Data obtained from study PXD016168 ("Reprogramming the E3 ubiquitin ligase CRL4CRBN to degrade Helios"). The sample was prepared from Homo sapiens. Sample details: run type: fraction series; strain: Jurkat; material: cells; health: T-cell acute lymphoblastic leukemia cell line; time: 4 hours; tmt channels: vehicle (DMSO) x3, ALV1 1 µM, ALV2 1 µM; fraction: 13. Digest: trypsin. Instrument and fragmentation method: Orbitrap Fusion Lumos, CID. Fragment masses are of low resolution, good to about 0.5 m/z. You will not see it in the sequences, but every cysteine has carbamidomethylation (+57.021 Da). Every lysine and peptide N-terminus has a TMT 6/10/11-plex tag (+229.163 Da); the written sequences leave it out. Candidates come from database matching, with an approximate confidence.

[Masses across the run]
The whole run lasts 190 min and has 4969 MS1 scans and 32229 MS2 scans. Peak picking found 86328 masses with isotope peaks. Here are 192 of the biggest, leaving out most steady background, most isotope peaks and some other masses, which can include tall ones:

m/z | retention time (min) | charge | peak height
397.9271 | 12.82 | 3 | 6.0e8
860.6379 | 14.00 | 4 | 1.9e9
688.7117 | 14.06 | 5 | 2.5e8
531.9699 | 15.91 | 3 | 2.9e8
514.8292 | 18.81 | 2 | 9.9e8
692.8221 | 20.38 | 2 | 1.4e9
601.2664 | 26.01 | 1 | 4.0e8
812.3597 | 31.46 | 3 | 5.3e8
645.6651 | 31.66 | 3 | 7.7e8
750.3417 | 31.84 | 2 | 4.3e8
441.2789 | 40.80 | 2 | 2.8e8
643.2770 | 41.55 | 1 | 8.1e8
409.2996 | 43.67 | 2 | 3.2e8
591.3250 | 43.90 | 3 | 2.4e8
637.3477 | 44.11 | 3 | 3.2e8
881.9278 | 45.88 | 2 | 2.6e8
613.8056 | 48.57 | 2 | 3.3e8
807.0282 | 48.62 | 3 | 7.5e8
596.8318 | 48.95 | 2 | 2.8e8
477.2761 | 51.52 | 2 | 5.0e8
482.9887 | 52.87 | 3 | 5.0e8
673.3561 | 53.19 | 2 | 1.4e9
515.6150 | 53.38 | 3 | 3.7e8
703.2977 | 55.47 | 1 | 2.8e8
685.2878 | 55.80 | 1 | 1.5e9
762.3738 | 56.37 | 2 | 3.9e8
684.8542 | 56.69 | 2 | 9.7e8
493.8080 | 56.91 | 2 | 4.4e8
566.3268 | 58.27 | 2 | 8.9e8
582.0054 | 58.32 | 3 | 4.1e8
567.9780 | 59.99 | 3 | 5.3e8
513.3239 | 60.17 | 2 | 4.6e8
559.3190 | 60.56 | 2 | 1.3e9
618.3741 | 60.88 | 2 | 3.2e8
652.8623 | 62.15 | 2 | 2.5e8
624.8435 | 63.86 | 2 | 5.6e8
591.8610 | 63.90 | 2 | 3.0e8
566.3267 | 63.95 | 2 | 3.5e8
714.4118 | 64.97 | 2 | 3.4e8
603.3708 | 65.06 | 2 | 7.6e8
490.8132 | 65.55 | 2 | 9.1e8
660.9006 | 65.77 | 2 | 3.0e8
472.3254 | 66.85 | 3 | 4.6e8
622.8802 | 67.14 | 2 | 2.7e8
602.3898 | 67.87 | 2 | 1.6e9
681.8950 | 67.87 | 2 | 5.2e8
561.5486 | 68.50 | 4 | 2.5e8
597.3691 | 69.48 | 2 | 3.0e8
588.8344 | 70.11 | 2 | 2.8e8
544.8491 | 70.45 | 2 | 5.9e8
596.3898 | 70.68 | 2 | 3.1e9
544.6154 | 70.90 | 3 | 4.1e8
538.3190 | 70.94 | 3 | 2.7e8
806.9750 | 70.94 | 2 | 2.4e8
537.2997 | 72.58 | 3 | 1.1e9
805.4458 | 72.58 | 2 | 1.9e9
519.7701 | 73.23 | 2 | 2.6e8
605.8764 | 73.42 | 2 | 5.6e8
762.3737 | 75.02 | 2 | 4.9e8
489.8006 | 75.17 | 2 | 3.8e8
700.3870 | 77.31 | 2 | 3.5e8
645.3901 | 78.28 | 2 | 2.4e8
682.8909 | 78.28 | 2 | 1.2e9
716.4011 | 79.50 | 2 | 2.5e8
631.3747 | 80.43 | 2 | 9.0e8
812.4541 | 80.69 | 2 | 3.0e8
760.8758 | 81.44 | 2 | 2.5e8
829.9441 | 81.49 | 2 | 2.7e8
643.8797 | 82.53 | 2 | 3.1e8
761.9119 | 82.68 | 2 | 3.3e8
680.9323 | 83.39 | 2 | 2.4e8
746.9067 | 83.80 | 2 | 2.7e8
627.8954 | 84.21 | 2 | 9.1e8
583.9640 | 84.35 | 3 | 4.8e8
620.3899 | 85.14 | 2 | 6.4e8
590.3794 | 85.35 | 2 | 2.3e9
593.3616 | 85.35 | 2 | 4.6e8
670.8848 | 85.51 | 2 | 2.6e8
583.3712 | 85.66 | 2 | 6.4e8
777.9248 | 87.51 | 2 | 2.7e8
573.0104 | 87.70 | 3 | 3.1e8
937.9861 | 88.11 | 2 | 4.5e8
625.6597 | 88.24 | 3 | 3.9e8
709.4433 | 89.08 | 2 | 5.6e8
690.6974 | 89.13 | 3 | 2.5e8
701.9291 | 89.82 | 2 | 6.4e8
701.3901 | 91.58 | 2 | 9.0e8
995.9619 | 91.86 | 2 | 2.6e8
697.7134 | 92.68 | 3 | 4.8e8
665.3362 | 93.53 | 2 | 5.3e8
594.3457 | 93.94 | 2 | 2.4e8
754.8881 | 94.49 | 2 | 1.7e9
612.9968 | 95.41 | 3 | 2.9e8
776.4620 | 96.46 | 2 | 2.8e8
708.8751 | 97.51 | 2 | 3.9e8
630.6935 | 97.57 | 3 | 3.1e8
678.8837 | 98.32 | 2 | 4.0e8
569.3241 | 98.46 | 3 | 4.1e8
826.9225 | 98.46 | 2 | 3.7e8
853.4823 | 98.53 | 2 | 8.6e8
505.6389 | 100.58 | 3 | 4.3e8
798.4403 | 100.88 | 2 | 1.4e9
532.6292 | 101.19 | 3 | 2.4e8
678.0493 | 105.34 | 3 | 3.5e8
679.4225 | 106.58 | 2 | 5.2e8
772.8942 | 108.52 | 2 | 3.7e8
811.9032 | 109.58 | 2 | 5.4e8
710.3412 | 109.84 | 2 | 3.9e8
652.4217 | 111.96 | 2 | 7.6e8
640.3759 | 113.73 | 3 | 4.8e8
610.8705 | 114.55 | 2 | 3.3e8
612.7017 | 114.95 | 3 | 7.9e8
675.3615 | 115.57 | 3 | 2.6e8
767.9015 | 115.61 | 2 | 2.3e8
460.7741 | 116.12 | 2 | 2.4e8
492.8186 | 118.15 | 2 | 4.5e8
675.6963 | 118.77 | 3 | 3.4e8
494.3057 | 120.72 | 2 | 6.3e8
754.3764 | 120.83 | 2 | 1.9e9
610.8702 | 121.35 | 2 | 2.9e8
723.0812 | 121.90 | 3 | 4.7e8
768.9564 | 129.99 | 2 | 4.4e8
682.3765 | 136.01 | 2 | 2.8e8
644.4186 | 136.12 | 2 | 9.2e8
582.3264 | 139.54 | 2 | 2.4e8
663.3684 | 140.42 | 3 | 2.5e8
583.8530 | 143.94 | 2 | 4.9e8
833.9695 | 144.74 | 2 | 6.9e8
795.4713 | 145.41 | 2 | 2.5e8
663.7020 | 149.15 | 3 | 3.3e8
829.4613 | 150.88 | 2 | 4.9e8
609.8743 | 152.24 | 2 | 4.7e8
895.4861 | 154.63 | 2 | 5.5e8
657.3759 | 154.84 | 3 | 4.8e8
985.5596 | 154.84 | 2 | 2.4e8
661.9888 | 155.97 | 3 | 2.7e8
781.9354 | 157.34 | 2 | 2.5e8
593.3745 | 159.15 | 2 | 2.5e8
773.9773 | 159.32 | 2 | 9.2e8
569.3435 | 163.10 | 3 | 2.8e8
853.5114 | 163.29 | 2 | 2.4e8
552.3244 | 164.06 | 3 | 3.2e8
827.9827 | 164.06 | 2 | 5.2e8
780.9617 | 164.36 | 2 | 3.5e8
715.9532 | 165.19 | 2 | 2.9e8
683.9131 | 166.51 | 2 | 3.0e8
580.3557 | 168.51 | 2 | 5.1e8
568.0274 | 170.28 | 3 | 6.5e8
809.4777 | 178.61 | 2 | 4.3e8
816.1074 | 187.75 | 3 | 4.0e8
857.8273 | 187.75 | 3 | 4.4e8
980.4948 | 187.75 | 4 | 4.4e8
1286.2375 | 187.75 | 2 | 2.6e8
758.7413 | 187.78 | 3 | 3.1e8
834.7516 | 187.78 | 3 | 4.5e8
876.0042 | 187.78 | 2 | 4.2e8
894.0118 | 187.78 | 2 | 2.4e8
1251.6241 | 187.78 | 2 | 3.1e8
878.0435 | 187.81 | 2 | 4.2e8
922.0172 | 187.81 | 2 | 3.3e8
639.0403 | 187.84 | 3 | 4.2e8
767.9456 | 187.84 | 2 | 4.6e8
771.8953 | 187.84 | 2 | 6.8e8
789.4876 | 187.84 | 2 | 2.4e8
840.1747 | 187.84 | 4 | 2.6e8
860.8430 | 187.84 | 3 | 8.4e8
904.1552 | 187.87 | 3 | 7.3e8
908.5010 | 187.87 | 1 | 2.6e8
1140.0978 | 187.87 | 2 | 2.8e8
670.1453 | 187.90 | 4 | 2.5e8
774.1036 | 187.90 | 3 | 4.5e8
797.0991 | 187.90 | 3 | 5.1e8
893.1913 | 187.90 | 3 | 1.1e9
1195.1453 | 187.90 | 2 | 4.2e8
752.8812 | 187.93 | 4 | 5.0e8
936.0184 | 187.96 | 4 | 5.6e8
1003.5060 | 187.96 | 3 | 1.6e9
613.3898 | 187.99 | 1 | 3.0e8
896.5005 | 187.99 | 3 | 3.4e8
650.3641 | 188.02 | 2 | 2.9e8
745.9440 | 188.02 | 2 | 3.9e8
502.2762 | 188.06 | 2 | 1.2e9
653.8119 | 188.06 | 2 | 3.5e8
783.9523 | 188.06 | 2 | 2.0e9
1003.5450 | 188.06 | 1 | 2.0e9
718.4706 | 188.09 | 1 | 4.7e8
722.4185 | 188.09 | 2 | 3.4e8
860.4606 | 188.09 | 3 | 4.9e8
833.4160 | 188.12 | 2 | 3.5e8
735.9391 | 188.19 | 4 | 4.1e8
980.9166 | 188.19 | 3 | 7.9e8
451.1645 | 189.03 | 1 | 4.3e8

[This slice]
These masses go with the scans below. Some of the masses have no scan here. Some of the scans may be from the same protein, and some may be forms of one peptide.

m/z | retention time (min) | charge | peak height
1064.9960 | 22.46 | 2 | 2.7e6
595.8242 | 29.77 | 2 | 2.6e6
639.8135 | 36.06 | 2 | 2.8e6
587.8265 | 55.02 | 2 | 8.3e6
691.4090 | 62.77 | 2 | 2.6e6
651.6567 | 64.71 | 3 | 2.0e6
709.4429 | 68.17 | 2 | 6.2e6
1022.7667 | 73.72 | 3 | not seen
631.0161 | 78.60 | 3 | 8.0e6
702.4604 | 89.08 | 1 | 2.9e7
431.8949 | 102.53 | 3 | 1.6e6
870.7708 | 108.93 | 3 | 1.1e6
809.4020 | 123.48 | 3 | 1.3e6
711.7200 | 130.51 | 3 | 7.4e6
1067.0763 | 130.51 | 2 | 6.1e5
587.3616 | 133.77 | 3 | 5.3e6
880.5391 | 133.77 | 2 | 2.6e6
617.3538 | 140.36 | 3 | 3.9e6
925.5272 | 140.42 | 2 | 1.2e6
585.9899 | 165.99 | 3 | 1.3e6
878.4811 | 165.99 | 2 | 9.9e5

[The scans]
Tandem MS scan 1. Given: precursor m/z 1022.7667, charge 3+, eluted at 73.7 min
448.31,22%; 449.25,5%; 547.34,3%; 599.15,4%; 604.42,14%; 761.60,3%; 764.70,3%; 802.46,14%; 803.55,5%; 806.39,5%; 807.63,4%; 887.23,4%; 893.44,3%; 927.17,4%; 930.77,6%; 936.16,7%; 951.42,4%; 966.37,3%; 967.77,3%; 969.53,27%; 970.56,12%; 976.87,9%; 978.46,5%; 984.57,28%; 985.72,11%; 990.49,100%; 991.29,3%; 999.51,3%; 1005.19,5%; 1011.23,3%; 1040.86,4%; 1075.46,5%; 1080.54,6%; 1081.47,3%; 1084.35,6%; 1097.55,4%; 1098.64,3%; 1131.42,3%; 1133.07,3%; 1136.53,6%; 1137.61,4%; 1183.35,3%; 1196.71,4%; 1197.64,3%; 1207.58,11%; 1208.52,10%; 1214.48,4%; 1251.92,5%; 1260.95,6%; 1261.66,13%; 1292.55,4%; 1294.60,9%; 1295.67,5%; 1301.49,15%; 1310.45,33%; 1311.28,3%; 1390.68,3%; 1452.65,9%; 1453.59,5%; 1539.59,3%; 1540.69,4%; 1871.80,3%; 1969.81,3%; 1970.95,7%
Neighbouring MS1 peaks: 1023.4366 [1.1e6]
Peak assignments: y3+ +CLR (448.31), y4+ +V (547.34), y5+ +G (604.42), y7+ +PT (802.46), y8+ +S[Phospho] (969.53), y9+ +Q (1097.55), y10+ +V (1196.71), y16++ (887.23), b6+ (806.39), b7+ +S (893.44), b9+ +DQ (1136.53), b10+ +A (1207.58), b11+ +S (1294.60), b13+ +GT (1452.65), b14+ +S (1539.59), b17++ +SDE (936.16), b18+ +V (1969.81), b24++ (1310.45), y8-H2O+ (951.42), y9-H3PO4+ (999.51), y9-NH3+ (1080.54), b18-H2O++ or b18-NH3++ (976.87), b24-H2O++ or b24-NH3++ (1301.49), precursor-H3PO4+++ (990.49), y3+ M+1 (449.25), y7+ M+1 (803.55), y8+ M+1 (970.56), y9-NH3+ M+1 (1081.47), b9+ M+1 (1137.61), y10+ M+1 (1197.64), b10+ M+1 (1208.52), b11+ M+1 (1295.67), b13+ M+1 (1453.59), b14+ M+1 (1540.69)
Shortlist:
1. MGSDGESDQASGTSSDEVQS[Phospho]PTGVCLR 98%
Source protein: Cyclin-dependent kinase 17 (CDK17, Q00537)

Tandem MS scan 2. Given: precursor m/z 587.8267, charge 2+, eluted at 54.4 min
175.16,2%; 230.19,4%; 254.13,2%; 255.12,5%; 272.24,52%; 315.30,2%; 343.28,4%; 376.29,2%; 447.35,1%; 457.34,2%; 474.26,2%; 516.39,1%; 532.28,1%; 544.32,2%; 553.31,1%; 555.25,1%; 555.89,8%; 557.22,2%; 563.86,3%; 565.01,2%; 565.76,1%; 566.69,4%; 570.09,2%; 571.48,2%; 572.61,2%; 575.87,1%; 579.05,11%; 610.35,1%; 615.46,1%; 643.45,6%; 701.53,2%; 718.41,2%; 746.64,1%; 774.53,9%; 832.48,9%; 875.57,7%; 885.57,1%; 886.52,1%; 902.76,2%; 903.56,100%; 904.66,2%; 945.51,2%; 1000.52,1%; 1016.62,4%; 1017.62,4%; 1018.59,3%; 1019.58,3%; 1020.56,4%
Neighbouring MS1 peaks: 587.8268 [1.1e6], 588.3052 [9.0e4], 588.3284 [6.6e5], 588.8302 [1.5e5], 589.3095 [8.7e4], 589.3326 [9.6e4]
Peak assignments: y1+ +R (175.16), y2+ +P (272.24), y7+ (832.48), b1+ +I (343.28), b3+ +NS (544.32), b4+ +V (643.45), b5+ +M (774.53), b6+ +E (903.56), y2-NH3+ (255.12), a6+ (875.57), precursor-H2O++ (579.05), b6+ M+1 (904.66)
Shortlist:
1. INSVMEPR 99%
Source protein: Unconventional myosin-Ig (MYO1G, B0I1T2)

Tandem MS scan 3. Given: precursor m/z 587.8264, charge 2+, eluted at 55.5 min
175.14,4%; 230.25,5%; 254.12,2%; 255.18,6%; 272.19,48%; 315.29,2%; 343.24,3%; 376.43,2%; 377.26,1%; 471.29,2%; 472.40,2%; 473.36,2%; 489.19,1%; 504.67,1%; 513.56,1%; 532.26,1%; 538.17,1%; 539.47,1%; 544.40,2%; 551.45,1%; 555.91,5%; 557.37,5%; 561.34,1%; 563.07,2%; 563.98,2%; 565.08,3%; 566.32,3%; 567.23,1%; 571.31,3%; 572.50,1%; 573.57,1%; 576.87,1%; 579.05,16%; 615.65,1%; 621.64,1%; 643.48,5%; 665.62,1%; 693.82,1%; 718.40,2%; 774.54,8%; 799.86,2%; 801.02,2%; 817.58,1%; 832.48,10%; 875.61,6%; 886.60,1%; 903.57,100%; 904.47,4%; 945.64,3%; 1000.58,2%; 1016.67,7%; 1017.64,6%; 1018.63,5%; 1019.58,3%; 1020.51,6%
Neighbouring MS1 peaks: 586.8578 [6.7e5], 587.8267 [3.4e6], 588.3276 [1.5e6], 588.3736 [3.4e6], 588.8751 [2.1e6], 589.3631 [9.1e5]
Same precursor as scan 2. Recurring here: scan 2's b1+, b3+, b4+, b5+, b6+, y1+, y2+ and y7+.
Peak assignments: y1+ +R (175.14), y2+ +P (272.19), y7+ (832.48), b1+ +I (343.24), b3+ +NS (544.40), b4+ +V (643.48), b5+ +M (774.54), b6+ +E (903.57), b7+ +P (1000.58), y2-NH3+ (255.18), a1+ (315.29), a6+ (875.61), precursor-H2O++ (579.05), b6+ M+1 (904.47)
Shortlist:
1. INSVMEPR 99%
Source protein: Unconventional myosin-Ig (MYO1G, B0I1T2)

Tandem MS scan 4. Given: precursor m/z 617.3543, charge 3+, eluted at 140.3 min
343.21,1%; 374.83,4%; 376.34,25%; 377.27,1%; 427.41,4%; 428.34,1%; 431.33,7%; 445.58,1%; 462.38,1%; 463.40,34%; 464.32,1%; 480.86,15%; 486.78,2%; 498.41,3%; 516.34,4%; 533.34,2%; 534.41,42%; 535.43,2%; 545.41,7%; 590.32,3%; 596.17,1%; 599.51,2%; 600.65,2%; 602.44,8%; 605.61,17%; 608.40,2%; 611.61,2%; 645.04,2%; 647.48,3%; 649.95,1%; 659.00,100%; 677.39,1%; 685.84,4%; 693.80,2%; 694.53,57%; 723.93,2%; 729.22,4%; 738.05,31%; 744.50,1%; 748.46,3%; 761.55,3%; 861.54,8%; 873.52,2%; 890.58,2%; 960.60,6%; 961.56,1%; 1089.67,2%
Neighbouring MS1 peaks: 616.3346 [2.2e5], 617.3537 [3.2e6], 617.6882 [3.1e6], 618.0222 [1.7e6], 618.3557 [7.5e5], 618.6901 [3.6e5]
Peak assignments: y1+ +K (376.34), y2+ +S (463.40), y3+ +A (534.41), y4+ +L (647.48), y5+ +N (761.55), y6+ +E (890.58), b2+ +NS (431.33), b5+ +M[Oxidation]VA (748.46), b6+ +L (861.54), b7+ +V (960.60), b7++ (480.86), b8+ +E (1089.67), b8++ (545.41), b9++ +N (602.44), b10++ +L (659.00), b11++ +A (694.53), b12++ +S (738.05), y3-H2O+ (516.34), y6-NH3+ (873.52), precursor-H2O+++ (611.61), y1+ M+1 (377.27), y2+ M+1 (464.32), y3+ M+1 (535.43), b7+ M+1 (961.56)
Shortlist:
1. NSM[Oxidation]VALVENLASK 99%
Source protein: Unconventional myosin-Ig (MYO1G, B0I1T2)

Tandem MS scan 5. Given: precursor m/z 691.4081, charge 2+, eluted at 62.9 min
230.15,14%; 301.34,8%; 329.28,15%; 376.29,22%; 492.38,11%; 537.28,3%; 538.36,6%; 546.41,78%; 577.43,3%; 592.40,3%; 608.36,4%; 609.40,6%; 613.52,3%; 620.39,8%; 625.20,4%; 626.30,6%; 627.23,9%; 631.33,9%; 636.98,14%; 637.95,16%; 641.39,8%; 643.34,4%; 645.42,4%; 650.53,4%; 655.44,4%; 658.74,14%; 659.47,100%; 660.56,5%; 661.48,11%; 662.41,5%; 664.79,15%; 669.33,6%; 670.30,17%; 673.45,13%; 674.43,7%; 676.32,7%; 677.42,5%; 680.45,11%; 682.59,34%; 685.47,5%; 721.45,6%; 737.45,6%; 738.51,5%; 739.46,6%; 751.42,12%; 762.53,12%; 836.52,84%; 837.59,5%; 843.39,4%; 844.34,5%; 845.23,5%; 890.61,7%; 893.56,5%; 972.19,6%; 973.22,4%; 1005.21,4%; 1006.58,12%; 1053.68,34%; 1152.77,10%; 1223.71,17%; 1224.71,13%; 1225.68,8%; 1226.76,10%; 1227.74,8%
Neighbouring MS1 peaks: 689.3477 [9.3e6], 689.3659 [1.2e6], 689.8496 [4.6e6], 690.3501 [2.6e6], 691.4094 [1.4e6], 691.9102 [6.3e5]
Peak assignments: y1+ +K (376.29), y3+ +GL (546.41), y4+ +D (661.48), y5+ +T (762.53), y6+ +Q (890.61), y7+ +Y (1053.68), b1+ +V (329.28), b2+ +Y (492.38), b3+ +Q (620.39), b4+ +T (721.45), b5+ +D (836.52), b6+ +G (893.56), b7+ +L (1006.58), a1+ (301.34), a3+ (592.40), precursor-H2O++ (682.59), y4+ M+1 (662.41), b5+ M+1 (837.59)
Shortlist:
1. VYQTDGLK 99%
Source protein: Solute carrier family 25 member 36 (SLC25A36, Q96CQ1)

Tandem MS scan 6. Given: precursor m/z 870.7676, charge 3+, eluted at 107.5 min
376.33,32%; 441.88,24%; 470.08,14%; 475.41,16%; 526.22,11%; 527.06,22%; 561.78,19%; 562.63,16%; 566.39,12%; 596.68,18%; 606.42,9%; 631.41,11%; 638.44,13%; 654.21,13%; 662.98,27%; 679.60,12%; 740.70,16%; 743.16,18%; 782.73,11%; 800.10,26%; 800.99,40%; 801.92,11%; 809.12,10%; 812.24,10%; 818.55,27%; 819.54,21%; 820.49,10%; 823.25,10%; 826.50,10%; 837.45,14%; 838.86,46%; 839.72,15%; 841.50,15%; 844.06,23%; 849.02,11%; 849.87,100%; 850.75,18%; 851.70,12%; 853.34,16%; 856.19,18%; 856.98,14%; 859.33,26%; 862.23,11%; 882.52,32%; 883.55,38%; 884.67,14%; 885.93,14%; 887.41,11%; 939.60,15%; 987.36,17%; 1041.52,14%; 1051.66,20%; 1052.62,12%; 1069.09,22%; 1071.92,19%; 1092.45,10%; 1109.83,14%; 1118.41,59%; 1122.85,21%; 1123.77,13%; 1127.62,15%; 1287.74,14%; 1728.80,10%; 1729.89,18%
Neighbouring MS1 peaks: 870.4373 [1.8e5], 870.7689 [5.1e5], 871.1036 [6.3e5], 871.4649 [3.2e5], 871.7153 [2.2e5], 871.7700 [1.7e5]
Peak assignments: y1+ +K (376.33), y2+ +V (475.41), y3+ +Y (638.44), y5+ +PM[Oxidation] (882.52), y5++ (441.88), b3+ +QAH (566.39), b4+ +L (679.60), b6++ +CV (470.08), b7+ +L (1051.66), b8+ +A (1122.85), b8++ (561.78), b10++ +SN[Deamidated] (662.98), b11++ +C (743.16), b13+ +DE (1728.80), b15++ +PM[Oxidation] (987.36), b17++ +YV (1118.41), b13-H2O++ (856.19), b7+ M+1 (1052.62), b8+ M+1 (1123.77)
Shortlist:
1. QAHLCVLASN[Deamidated]CDEPM[Oxidation]YVK 85%
Source protein: Small ribosomal subunit protein eS12 (RPS12, P25398)

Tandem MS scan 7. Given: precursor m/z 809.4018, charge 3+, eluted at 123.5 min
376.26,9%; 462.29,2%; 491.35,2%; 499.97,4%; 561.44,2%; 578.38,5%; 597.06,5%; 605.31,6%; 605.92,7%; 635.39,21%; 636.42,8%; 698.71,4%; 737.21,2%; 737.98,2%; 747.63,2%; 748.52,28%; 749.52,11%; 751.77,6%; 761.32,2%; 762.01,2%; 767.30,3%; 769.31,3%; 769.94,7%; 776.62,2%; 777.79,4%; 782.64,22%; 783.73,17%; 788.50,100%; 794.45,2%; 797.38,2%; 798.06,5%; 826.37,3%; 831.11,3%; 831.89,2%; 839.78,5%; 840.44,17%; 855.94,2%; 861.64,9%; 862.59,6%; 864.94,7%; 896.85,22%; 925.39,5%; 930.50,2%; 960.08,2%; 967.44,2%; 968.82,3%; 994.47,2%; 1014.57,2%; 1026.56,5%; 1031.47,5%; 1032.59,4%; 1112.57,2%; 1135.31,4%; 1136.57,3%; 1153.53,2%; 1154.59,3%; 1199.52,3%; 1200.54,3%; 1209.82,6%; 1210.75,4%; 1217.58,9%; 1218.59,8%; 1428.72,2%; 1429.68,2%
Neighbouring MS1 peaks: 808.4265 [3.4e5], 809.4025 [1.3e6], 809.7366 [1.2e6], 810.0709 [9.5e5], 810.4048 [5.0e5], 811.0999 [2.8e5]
Peak assignments: y1+ +K (376.26), y2+ +D (491.35), y3+ +S (578.38), y4+ +G (635.39), y5+ +L (748.52), y6+ +L (861.64), y9+ +PNH (1209.82), y9++ (605.31), b4+ (767.30), b5+ +Y (930.50), b6+ +T (1031.47), b7+ +W (1217.58), b9+ +PN (1428.72), b12++ +HLL (896.85), b7-H2O+ (1199.52), y4+ M+1 (636.42), y5+ M+1 (749.52), y6+ M+1 (862.59), b6+ M+1 (1032.59), y9+ M+1 (1210.75), b7+ M+1 (1218.59)
Shortlist:
1. M[Oxidation]TCEYTWPNHLLGSDK 99%
Source protein: Unconventional myosin-Ig (MYO1G, B0I1T2)

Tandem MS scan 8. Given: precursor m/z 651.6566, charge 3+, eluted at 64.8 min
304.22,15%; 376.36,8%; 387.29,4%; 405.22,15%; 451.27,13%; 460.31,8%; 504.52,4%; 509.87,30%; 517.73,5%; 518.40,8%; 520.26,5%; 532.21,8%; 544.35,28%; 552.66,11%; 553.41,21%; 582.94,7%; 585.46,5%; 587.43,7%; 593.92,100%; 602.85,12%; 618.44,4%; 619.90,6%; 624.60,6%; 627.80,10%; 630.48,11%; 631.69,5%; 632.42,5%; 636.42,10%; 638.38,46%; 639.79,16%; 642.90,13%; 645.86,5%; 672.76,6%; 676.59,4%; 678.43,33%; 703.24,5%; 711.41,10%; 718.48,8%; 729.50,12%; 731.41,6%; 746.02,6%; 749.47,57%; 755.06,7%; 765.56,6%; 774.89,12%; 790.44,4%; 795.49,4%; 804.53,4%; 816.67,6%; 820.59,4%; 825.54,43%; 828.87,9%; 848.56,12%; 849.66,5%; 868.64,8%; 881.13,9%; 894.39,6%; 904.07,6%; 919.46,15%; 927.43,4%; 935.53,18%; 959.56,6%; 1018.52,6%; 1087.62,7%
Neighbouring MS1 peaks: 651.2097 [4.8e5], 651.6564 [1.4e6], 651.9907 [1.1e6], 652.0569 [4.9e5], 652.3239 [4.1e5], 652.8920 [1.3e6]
Peak assignments: y2+ +ER (304.22), y3+ +T (405.22), y4+ +L (518.40), y5+ +C (678.43), y6+ +A (749.47), y7+ +V (848.56), y8+ +S (935.53), y9++ +V (517.73), b5+ (632.42), b8+ +ASE (919.46), b8++ (460.31), b9+ +V (1018.52), b9++ (509.87), b10++ +S (553.41), b11++ +V (602.85), b12++ +A (638.38), b14++ +CL (774.89), b15++ +T (825.54), y3-H2O+ (387.29), y6-H2O+ (731.41), b8-H2O++ (451.27), b10-H2O+ (1087.62), b10-H2O++ (544.35), b11-H2O++ (593.92), b16-H2O++ (881.13), y7+ M+1 (849.66)
Shortlist:
1. GSSGNASEVSVACLTER 99%
Source protein: Cytospin-A (SPECC1L, Q69YQ0)

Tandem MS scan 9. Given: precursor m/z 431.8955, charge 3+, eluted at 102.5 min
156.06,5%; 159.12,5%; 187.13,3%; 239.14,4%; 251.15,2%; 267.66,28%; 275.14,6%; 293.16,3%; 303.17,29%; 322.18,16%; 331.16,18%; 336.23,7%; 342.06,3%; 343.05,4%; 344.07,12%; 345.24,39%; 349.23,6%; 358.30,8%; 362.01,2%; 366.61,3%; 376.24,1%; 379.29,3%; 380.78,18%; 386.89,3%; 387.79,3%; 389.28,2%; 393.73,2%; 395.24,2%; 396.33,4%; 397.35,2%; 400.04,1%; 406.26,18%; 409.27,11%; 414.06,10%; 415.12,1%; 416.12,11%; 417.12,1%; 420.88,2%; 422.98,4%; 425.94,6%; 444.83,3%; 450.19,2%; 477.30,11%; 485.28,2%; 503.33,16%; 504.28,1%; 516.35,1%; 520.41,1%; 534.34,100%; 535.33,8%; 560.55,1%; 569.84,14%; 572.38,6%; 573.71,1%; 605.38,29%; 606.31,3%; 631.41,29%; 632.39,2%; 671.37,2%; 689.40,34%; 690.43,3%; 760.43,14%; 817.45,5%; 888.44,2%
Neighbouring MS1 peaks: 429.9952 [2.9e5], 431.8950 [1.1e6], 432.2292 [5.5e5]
Peak assignments: y1+ +H (156.06), y2+ +H (293.16), y3+ +L (406.26), y4+ +A (477.30), y4++ (239.14), y5+ +G (534.34), y5++ (267.66), y6+ +A (605.38), y6++ (303.17), y7++ +W (396.33), b2+ +WS (503.33), b3+ +W (689.40), b3++ (345.24), b4+ +A (760.43), b4++ (380.78), b5+ +G (817.45), b5++ (409.27), b6++ +A (444.83), b8++ +LH (569.84), y2-H2O+ (275.14), Imm-W (159.12), b2+ M+1 (504.28), y5+ M+1 (535.33), y6+ M+1 (606.31), b3+ M+1 (690.43)
Shortlist:
1. WSWAGALHH 99%
Source protein: MAP7 domain-containing protein 1 (MAP7D1, Q3KQU3)

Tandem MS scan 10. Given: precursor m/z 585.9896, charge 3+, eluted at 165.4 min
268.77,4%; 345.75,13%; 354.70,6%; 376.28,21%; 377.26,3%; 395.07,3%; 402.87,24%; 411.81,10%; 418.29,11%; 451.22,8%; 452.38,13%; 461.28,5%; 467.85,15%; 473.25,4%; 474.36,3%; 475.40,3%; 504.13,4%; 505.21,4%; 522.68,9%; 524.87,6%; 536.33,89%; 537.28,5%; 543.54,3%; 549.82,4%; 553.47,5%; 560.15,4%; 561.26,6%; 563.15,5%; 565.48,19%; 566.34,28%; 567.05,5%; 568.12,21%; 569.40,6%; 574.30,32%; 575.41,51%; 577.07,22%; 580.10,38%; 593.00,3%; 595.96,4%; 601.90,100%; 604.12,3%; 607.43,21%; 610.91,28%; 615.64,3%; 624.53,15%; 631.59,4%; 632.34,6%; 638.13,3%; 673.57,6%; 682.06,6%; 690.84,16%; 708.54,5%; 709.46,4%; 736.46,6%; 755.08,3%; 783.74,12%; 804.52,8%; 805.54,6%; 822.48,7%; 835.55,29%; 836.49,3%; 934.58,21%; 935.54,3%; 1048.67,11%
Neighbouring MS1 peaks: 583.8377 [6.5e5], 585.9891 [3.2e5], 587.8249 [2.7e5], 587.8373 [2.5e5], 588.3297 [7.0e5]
Peak assignments: y1+ +K (376.28), y2+ +C (536.33), y2++ (268.77), y3+ +A (607.43), y4+ +T (708.54), y5+ +N (822.48), y5++ (411.81), y6++ +V (461.28), b4+ (736.46), b5+ +V (835.55), b5++ (418.29), b6+ +V (934.58), b6++ (467.85), b7+ +N (1048.67), b7++ (524.87), b8++ +T (575.41), b9++ +A (610.91), b10++ +C (690.84), y5-H2O+ (804.52), y5-H2O++ (402.87), y6-H2O++ (452.38), b8-H2O++ (566.34), b9-H2O++ (601.90), precursor-H2O+++ (580.10), y1+ M+1 (377.26), y2+ M+1 (537.28), b5+ M+1 (836.49), b6+ M+1 (935.54)
Shortlist:
1. VFEMVVNTACK 99%
Source protein: Structural maintenance of chromosomes protein 5 (SMC5, Q8IY18)

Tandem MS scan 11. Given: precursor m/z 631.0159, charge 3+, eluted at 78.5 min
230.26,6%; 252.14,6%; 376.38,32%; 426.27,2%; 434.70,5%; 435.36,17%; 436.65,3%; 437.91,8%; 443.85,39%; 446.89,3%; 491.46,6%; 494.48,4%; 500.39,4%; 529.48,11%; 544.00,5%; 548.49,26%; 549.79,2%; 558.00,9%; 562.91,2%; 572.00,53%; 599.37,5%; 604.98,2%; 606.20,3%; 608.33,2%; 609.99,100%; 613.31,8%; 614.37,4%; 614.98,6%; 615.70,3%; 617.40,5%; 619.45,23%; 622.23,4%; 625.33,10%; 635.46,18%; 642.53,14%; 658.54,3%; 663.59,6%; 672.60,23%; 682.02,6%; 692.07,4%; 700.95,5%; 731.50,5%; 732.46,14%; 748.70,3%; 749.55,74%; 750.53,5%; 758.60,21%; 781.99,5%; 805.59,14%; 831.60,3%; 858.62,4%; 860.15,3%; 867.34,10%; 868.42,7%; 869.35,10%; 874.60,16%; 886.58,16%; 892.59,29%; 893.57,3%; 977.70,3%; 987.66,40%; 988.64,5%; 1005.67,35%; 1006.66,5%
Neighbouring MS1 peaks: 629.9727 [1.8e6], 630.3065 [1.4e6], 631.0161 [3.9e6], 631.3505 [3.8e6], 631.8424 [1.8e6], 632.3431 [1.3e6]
Peak assignments: y1+ +K (376.38), y2+ +D (491.46), y3+ +G (548.49), y4+ +S (635.46), y5+ +N (749.55), y6+ +H (886.58), y6++ (443.85), y7++ +I (500.39), y8++ +S (544.00), y10++ +LY (682.02), y12++ +AE (781.99), b3+ +VAE (529.48), b4+ +L (642.53), b5+ +Y (805.59), b6+ +S (892.59), b6++ (446.89), b7+ +I (1005.67), b8++ +H (572.00), b10++ +NS (672.60), b11++ +G (700.95), b12++ +D (758.60), y5-H2O+ (731.50), y5-NH3+ (732.46), b6-H2O+ (874.60), b6-H2O++ (437.91), b7-H2O+ (987.66), y5+ M+1 (750.53), b6+ M+1 (893.57), b7-H2O+ M+1 (988.64), b7+ M+1 (1006.66)
Shortlist:
1. VAELYSIHNSGDK 99%
Source protein: Cytospin-A (SPECC1L, Q69YQ0)

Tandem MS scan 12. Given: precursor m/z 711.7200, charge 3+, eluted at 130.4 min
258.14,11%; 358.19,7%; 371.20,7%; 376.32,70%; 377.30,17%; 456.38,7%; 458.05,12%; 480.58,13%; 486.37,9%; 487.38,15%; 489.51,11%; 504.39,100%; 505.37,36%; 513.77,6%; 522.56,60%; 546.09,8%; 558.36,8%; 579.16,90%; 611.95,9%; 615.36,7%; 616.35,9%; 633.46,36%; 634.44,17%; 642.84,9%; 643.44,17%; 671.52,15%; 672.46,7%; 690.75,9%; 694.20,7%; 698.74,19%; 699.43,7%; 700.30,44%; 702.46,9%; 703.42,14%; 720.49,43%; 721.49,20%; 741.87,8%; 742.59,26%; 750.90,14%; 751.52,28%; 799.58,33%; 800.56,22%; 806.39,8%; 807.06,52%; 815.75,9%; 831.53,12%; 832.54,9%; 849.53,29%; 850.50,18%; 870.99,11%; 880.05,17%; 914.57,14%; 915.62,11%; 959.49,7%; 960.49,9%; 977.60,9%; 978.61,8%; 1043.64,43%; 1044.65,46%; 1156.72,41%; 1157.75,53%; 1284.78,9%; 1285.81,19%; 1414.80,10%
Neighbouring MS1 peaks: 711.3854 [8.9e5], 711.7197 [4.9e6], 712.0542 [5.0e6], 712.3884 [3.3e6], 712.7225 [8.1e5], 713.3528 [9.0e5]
Peak assignments: y1+ +K (376.32), y2+ +Q (504.39), y3+ +E (633.46), y4+ +S (720.49), y5+ +E (849.53), y6+ +Q (977.60), y6++ (489.51), y7++ +L (546.09), b3+ +LTN (558.36), b4+ +L (671.52), b5+ +Q (799.58), b6+ +D (914.57), b6++ (458.05), b7+ +E (1043.64), b7++ (522.56), b8+ +L (1156.72), b8++ (579.16), b9+ +Q (1284.78), b9++ (642.84), b11++ +ES (750.90), b12++ +E (815.75), y1-H2O+ (358.19), y2-H2O+ (486.37), y2-NH3+ (487.38), y3-H2O+ (615.36), y3-NH3+ (616.35), y4-H2O+ (702.46), y4-NH3+ (703.42), y5-H2O+ (831.53), y6-H2O+ (959.49), y6-NH3+ (960.49), b12-H2O++ (806.39), y1+ M+1 (377.30), y2+ M+1 (505.37), y3+ M+1 (634.44), b4+ M+1 (672.46), y4+ M+1 (721.49), b5+ M+1 (800.56), y5+ M+1 (850.50), b6+ M+1 (915.62)
Shortlist:
1. LTNLQDELQESEQK 99%
Source protein: Kinesin-like protein KIF20B (KIF20B, Q96Q89)

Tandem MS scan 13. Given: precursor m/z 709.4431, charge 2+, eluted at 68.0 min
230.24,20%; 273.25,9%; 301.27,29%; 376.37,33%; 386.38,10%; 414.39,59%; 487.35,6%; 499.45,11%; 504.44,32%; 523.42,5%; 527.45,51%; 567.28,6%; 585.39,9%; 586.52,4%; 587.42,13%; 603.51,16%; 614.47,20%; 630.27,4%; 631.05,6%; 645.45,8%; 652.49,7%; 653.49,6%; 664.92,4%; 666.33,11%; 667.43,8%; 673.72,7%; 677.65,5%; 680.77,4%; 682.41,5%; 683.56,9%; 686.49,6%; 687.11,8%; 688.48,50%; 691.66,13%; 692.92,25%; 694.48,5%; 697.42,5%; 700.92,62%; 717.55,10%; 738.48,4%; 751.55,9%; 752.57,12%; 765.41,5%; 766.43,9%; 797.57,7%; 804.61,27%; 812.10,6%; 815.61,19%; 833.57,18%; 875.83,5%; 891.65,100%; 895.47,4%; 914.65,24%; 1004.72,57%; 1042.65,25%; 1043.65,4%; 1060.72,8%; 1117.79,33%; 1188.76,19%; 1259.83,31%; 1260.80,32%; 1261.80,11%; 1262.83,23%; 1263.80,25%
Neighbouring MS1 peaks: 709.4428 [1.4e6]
Peak assignments: y1+ +K (376.37), y2+ +Q (504.44), y3+ +V (603.51), y4+ +N (717.55), y5+ +S (804.61), y6+ +S (891.65), y7+ +I (1004.72), y8+ +L (1117.79), b1+ +A (301.27), b2+ +L (414.39), b3+ +I (527.45), b4+ +S (614.47), b6+ +SN (815.61), b7+ +V (914.65), b8+ +Q (1042.65), y2-NH3+ (487.35), b5-H2O+ (683.56), b6-H2O+ (797.57), a1+ (273.25), a2+ (386.38), a3+ (499.45), precursor-H2O++ (700.92), b8+ M+1 (1043.65)
Shortlist:
1. ALISSNVQK 99%
Source protein: Kinesin-like protein KIF20B (KIF20B, Q96Q89)

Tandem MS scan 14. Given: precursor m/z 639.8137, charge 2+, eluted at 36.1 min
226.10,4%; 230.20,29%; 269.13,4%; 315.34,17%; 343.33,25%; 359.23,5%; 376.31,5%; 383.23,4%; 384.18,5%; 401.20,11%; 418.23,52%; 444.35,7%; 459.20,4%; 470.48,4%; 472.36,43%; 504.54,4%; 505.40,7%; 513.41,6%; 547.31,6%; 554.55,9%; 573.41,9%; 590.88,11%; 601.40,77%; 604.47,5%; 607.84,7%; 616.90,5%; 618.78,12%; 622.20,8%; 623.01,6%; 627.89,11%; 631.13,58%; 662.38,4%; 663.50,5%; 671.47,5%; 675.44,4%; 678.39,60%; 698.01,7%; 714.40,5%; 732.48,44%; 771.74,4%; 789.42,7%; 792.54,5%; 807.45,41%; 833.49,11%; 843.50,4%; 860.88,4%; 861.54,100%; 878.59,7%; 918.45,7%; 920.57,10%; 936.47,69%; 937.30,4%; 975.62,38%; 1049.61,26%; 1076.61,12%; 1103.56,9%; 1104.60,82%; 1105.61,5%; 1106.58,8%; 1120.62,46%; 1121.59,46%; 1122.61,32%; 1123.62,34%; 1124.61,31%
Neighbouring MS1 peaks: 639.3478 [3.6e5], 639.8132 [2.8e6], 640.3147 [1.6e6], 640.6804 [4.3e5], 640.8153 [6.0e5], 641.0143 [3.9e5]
Peak assignments: y3+ +NER (418.23), y4+ +E (547.31), y5+ +M (678.39), y6+ +E (807.45), y7+ +E (936.47), b1+ +I (343.33), b2+ +E (472.36), b3+ +E (601.40), b4+ +M (732.48), b5+ +E (861.54), b6+ +N (975.62), b7+ +E (1104.60), y3-NH3+ (401.20), y6-H2O+ (789.42), y7-H2O+ (918.45), b4-H2O+ (714.40), b5-H2O+ (843.50), a1+ (315.34), a2+ (444.35), a3+ (573.41), a5+ (833.49), a7+ (1076.61), precursor-H2O++ (631.13), y7+ M+1 (937.30), b7+ M+1 (1105.61)
Shortlist:
1. IEEMENER 99%
Source protein: Structural maintenance of chromosomes protein 5 (SMC5, Q8IY18)

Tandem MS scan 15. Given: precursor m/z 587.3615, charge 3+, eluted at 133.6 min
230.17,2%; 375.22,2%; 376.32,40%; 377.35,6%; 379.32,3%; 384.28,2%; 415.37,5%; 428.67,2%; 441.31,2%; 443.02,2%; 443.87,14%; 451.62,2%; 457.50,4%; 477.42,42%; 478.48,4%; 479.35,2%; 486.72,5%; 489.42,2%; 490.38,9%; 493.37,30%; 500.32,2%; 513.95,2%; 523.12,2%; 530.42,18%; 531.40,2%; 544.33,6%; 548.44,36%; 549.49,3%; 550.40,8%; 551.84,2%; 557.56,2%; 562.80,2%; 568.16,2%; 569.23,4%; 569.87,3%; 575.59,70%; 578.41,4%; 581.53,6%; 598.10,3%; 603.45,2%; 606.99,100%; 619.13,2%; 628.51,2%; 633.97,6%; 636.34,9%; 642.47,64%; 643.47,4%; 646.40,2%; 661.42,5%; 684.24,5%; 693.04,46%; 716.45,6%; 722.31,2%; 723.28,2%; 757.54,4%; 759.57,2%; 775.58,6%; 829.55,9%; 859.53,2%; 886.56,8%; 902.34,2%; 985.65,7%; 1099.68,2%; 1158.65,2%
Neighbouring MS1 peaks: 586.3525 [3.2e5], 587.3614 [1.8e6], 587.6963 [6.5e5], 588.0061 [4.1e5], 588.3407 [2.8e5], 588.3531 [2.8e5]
Peak assignments: y1+ +K (376.32), y2+ +T (477.42), y3+ +A (548.44), y4+ +L (661.42), y5+ +N (775.58), y8++ +IGV (523.12), b4+ (603.45), b5+ +I (716.45), b6+ +I (829.55), b6++ (415.37), b7+ +G (886.56), b7++ (443.87), b8+ +V (985.65), b8++ (493.37), b9+ +N (1099.68), b9++ (550.40), b10++ +L (606.99), b11++ +A (642.47), b12++ +T (693.04), y3-H2O+ (530.42), y5-H2O+ (757.54), y8-H2O++ (513.95), y1+ M+1 (377.35), y2+ M+1 (478.48), y3-H2O+ M+1 (531.40), y3+ M+1 (549.49)
Shortlist:
1. SQASIIGVNLATK 99%
Source protein: Kinesin-like protein KIF20B (KIF20B, Q96Q89)

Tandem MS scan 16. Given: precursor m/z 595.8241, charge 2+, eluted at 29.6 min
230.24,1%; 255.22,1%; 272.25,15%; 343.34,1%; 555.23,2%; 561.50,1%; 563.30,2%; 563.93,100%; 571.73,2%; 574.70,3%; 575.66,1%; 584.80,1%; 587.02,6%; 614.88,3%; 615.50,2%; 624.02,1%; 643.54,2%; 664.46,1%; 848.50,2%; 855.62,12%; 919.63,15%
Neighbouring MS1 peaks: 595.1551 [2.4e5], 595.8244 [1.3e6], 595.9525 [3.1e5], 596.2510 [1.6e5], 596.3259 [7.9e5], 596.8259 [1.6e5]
Compared with scan 2, this peptide measures about 15.99 Da heavier. Shared peaks include that scan's b1+ and y2+. Moved by the same mass: scan 2's b6+ to 919.63.
Peak assignments: y2+ +PR (272.25), b1+ +I (343.34), b6+ (919.63), precursor-H2O++ (587.02)
Shortlist:
1. INSVM[Oxidation]EPR 90%
Source protein: Unconventional myosin-Ig (MYO1G, B0I1T2)

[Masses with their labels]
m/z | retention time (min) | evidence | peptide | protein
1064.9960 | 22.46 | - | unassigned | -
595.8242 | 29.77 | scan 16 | INSVM[Oxidation]EPR | MYO1G
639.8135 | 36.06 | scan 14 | IEEMENER | SMC5
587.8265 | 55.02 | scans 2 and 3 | INSVMEPR | MYO1G
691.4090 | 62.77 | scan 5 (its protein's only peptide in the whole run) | VYQTDGLK | SLC25A36 (rests on one peptide)
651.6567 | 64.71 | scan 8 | GSSGNASEVSVACLTER | SPECC1L
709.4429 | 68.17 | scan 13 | ALISSNVQK | KIF20B
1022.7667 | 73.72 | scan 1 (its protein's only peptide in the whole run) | MGSDGESDQASGTSSDEVQS[Phospho]PTGVCLR | CDK17 (rests on one peptide)
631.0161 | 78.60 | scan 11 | VAELYSIHNSGDK | SPECC1L
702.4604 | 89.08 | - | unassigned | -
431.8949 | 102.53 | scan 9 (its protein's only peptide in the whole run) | WSWAGALHH | MAP7D1 (rests on one peptide)
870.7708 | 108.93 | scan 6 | QAHLCVLASN[Deamidated]CDEPM[Oxidation]YVK | RPS12
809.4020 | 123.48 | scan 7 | M[Oxidation]TCEYTWPNHLLGSDK | MYO1G
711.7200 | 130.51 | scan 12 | LTNLQDELQESEQK | KIF20B
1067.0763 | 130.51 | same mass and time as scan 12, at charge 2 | LTNLQDELQESEQK | KIF20B
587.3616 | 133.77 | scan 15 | SQASIIGVNLATK | KIF20B
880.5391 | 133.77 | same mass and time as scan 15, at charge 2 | SQASIIGVNLATK | KIF20B
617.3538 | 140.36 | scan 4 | NSM[Oxidation]VALVENLASK | MYO1G
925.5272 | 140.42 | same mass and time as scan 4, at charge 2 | NSM[Oxidation]VALVENLASK | MYO1G
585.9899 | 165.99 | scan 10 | VFEMVVNTACK | SMC5
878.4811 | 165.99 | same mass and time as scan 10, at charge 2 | VFEMVVNTACK | SMC5

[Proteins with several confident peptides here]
- Scans 2, 3, 4, 7 and 16: 3 peptides of Unconventional myosin-Ig (MYO1G, B0I1T2). These scans cover residues 371-378, 582-594 and 653-668 of its 1018 residues.
- Scans 8 and 11: 2 peptides of Cytospin-A (SPECC1L, Q69YQ0). These scans cover residues 383-399 and 590-602 of its 1117 residues.
- Scans 10 and 14: 2 peptides of Structural maintenance of chromosomes protein 5 (SMC5, Q8IY18). These scans cover residues 310-317 and 1033-1043 of its 1101 residues.
- Scans 12, 13 and 15: 3 peptides of Kinesin-like protein KIF20B (KIF20B, Q96Q89). These scans cover residues 1441-1454, 1535-1543 and 1712-1724 of its 1820 residues.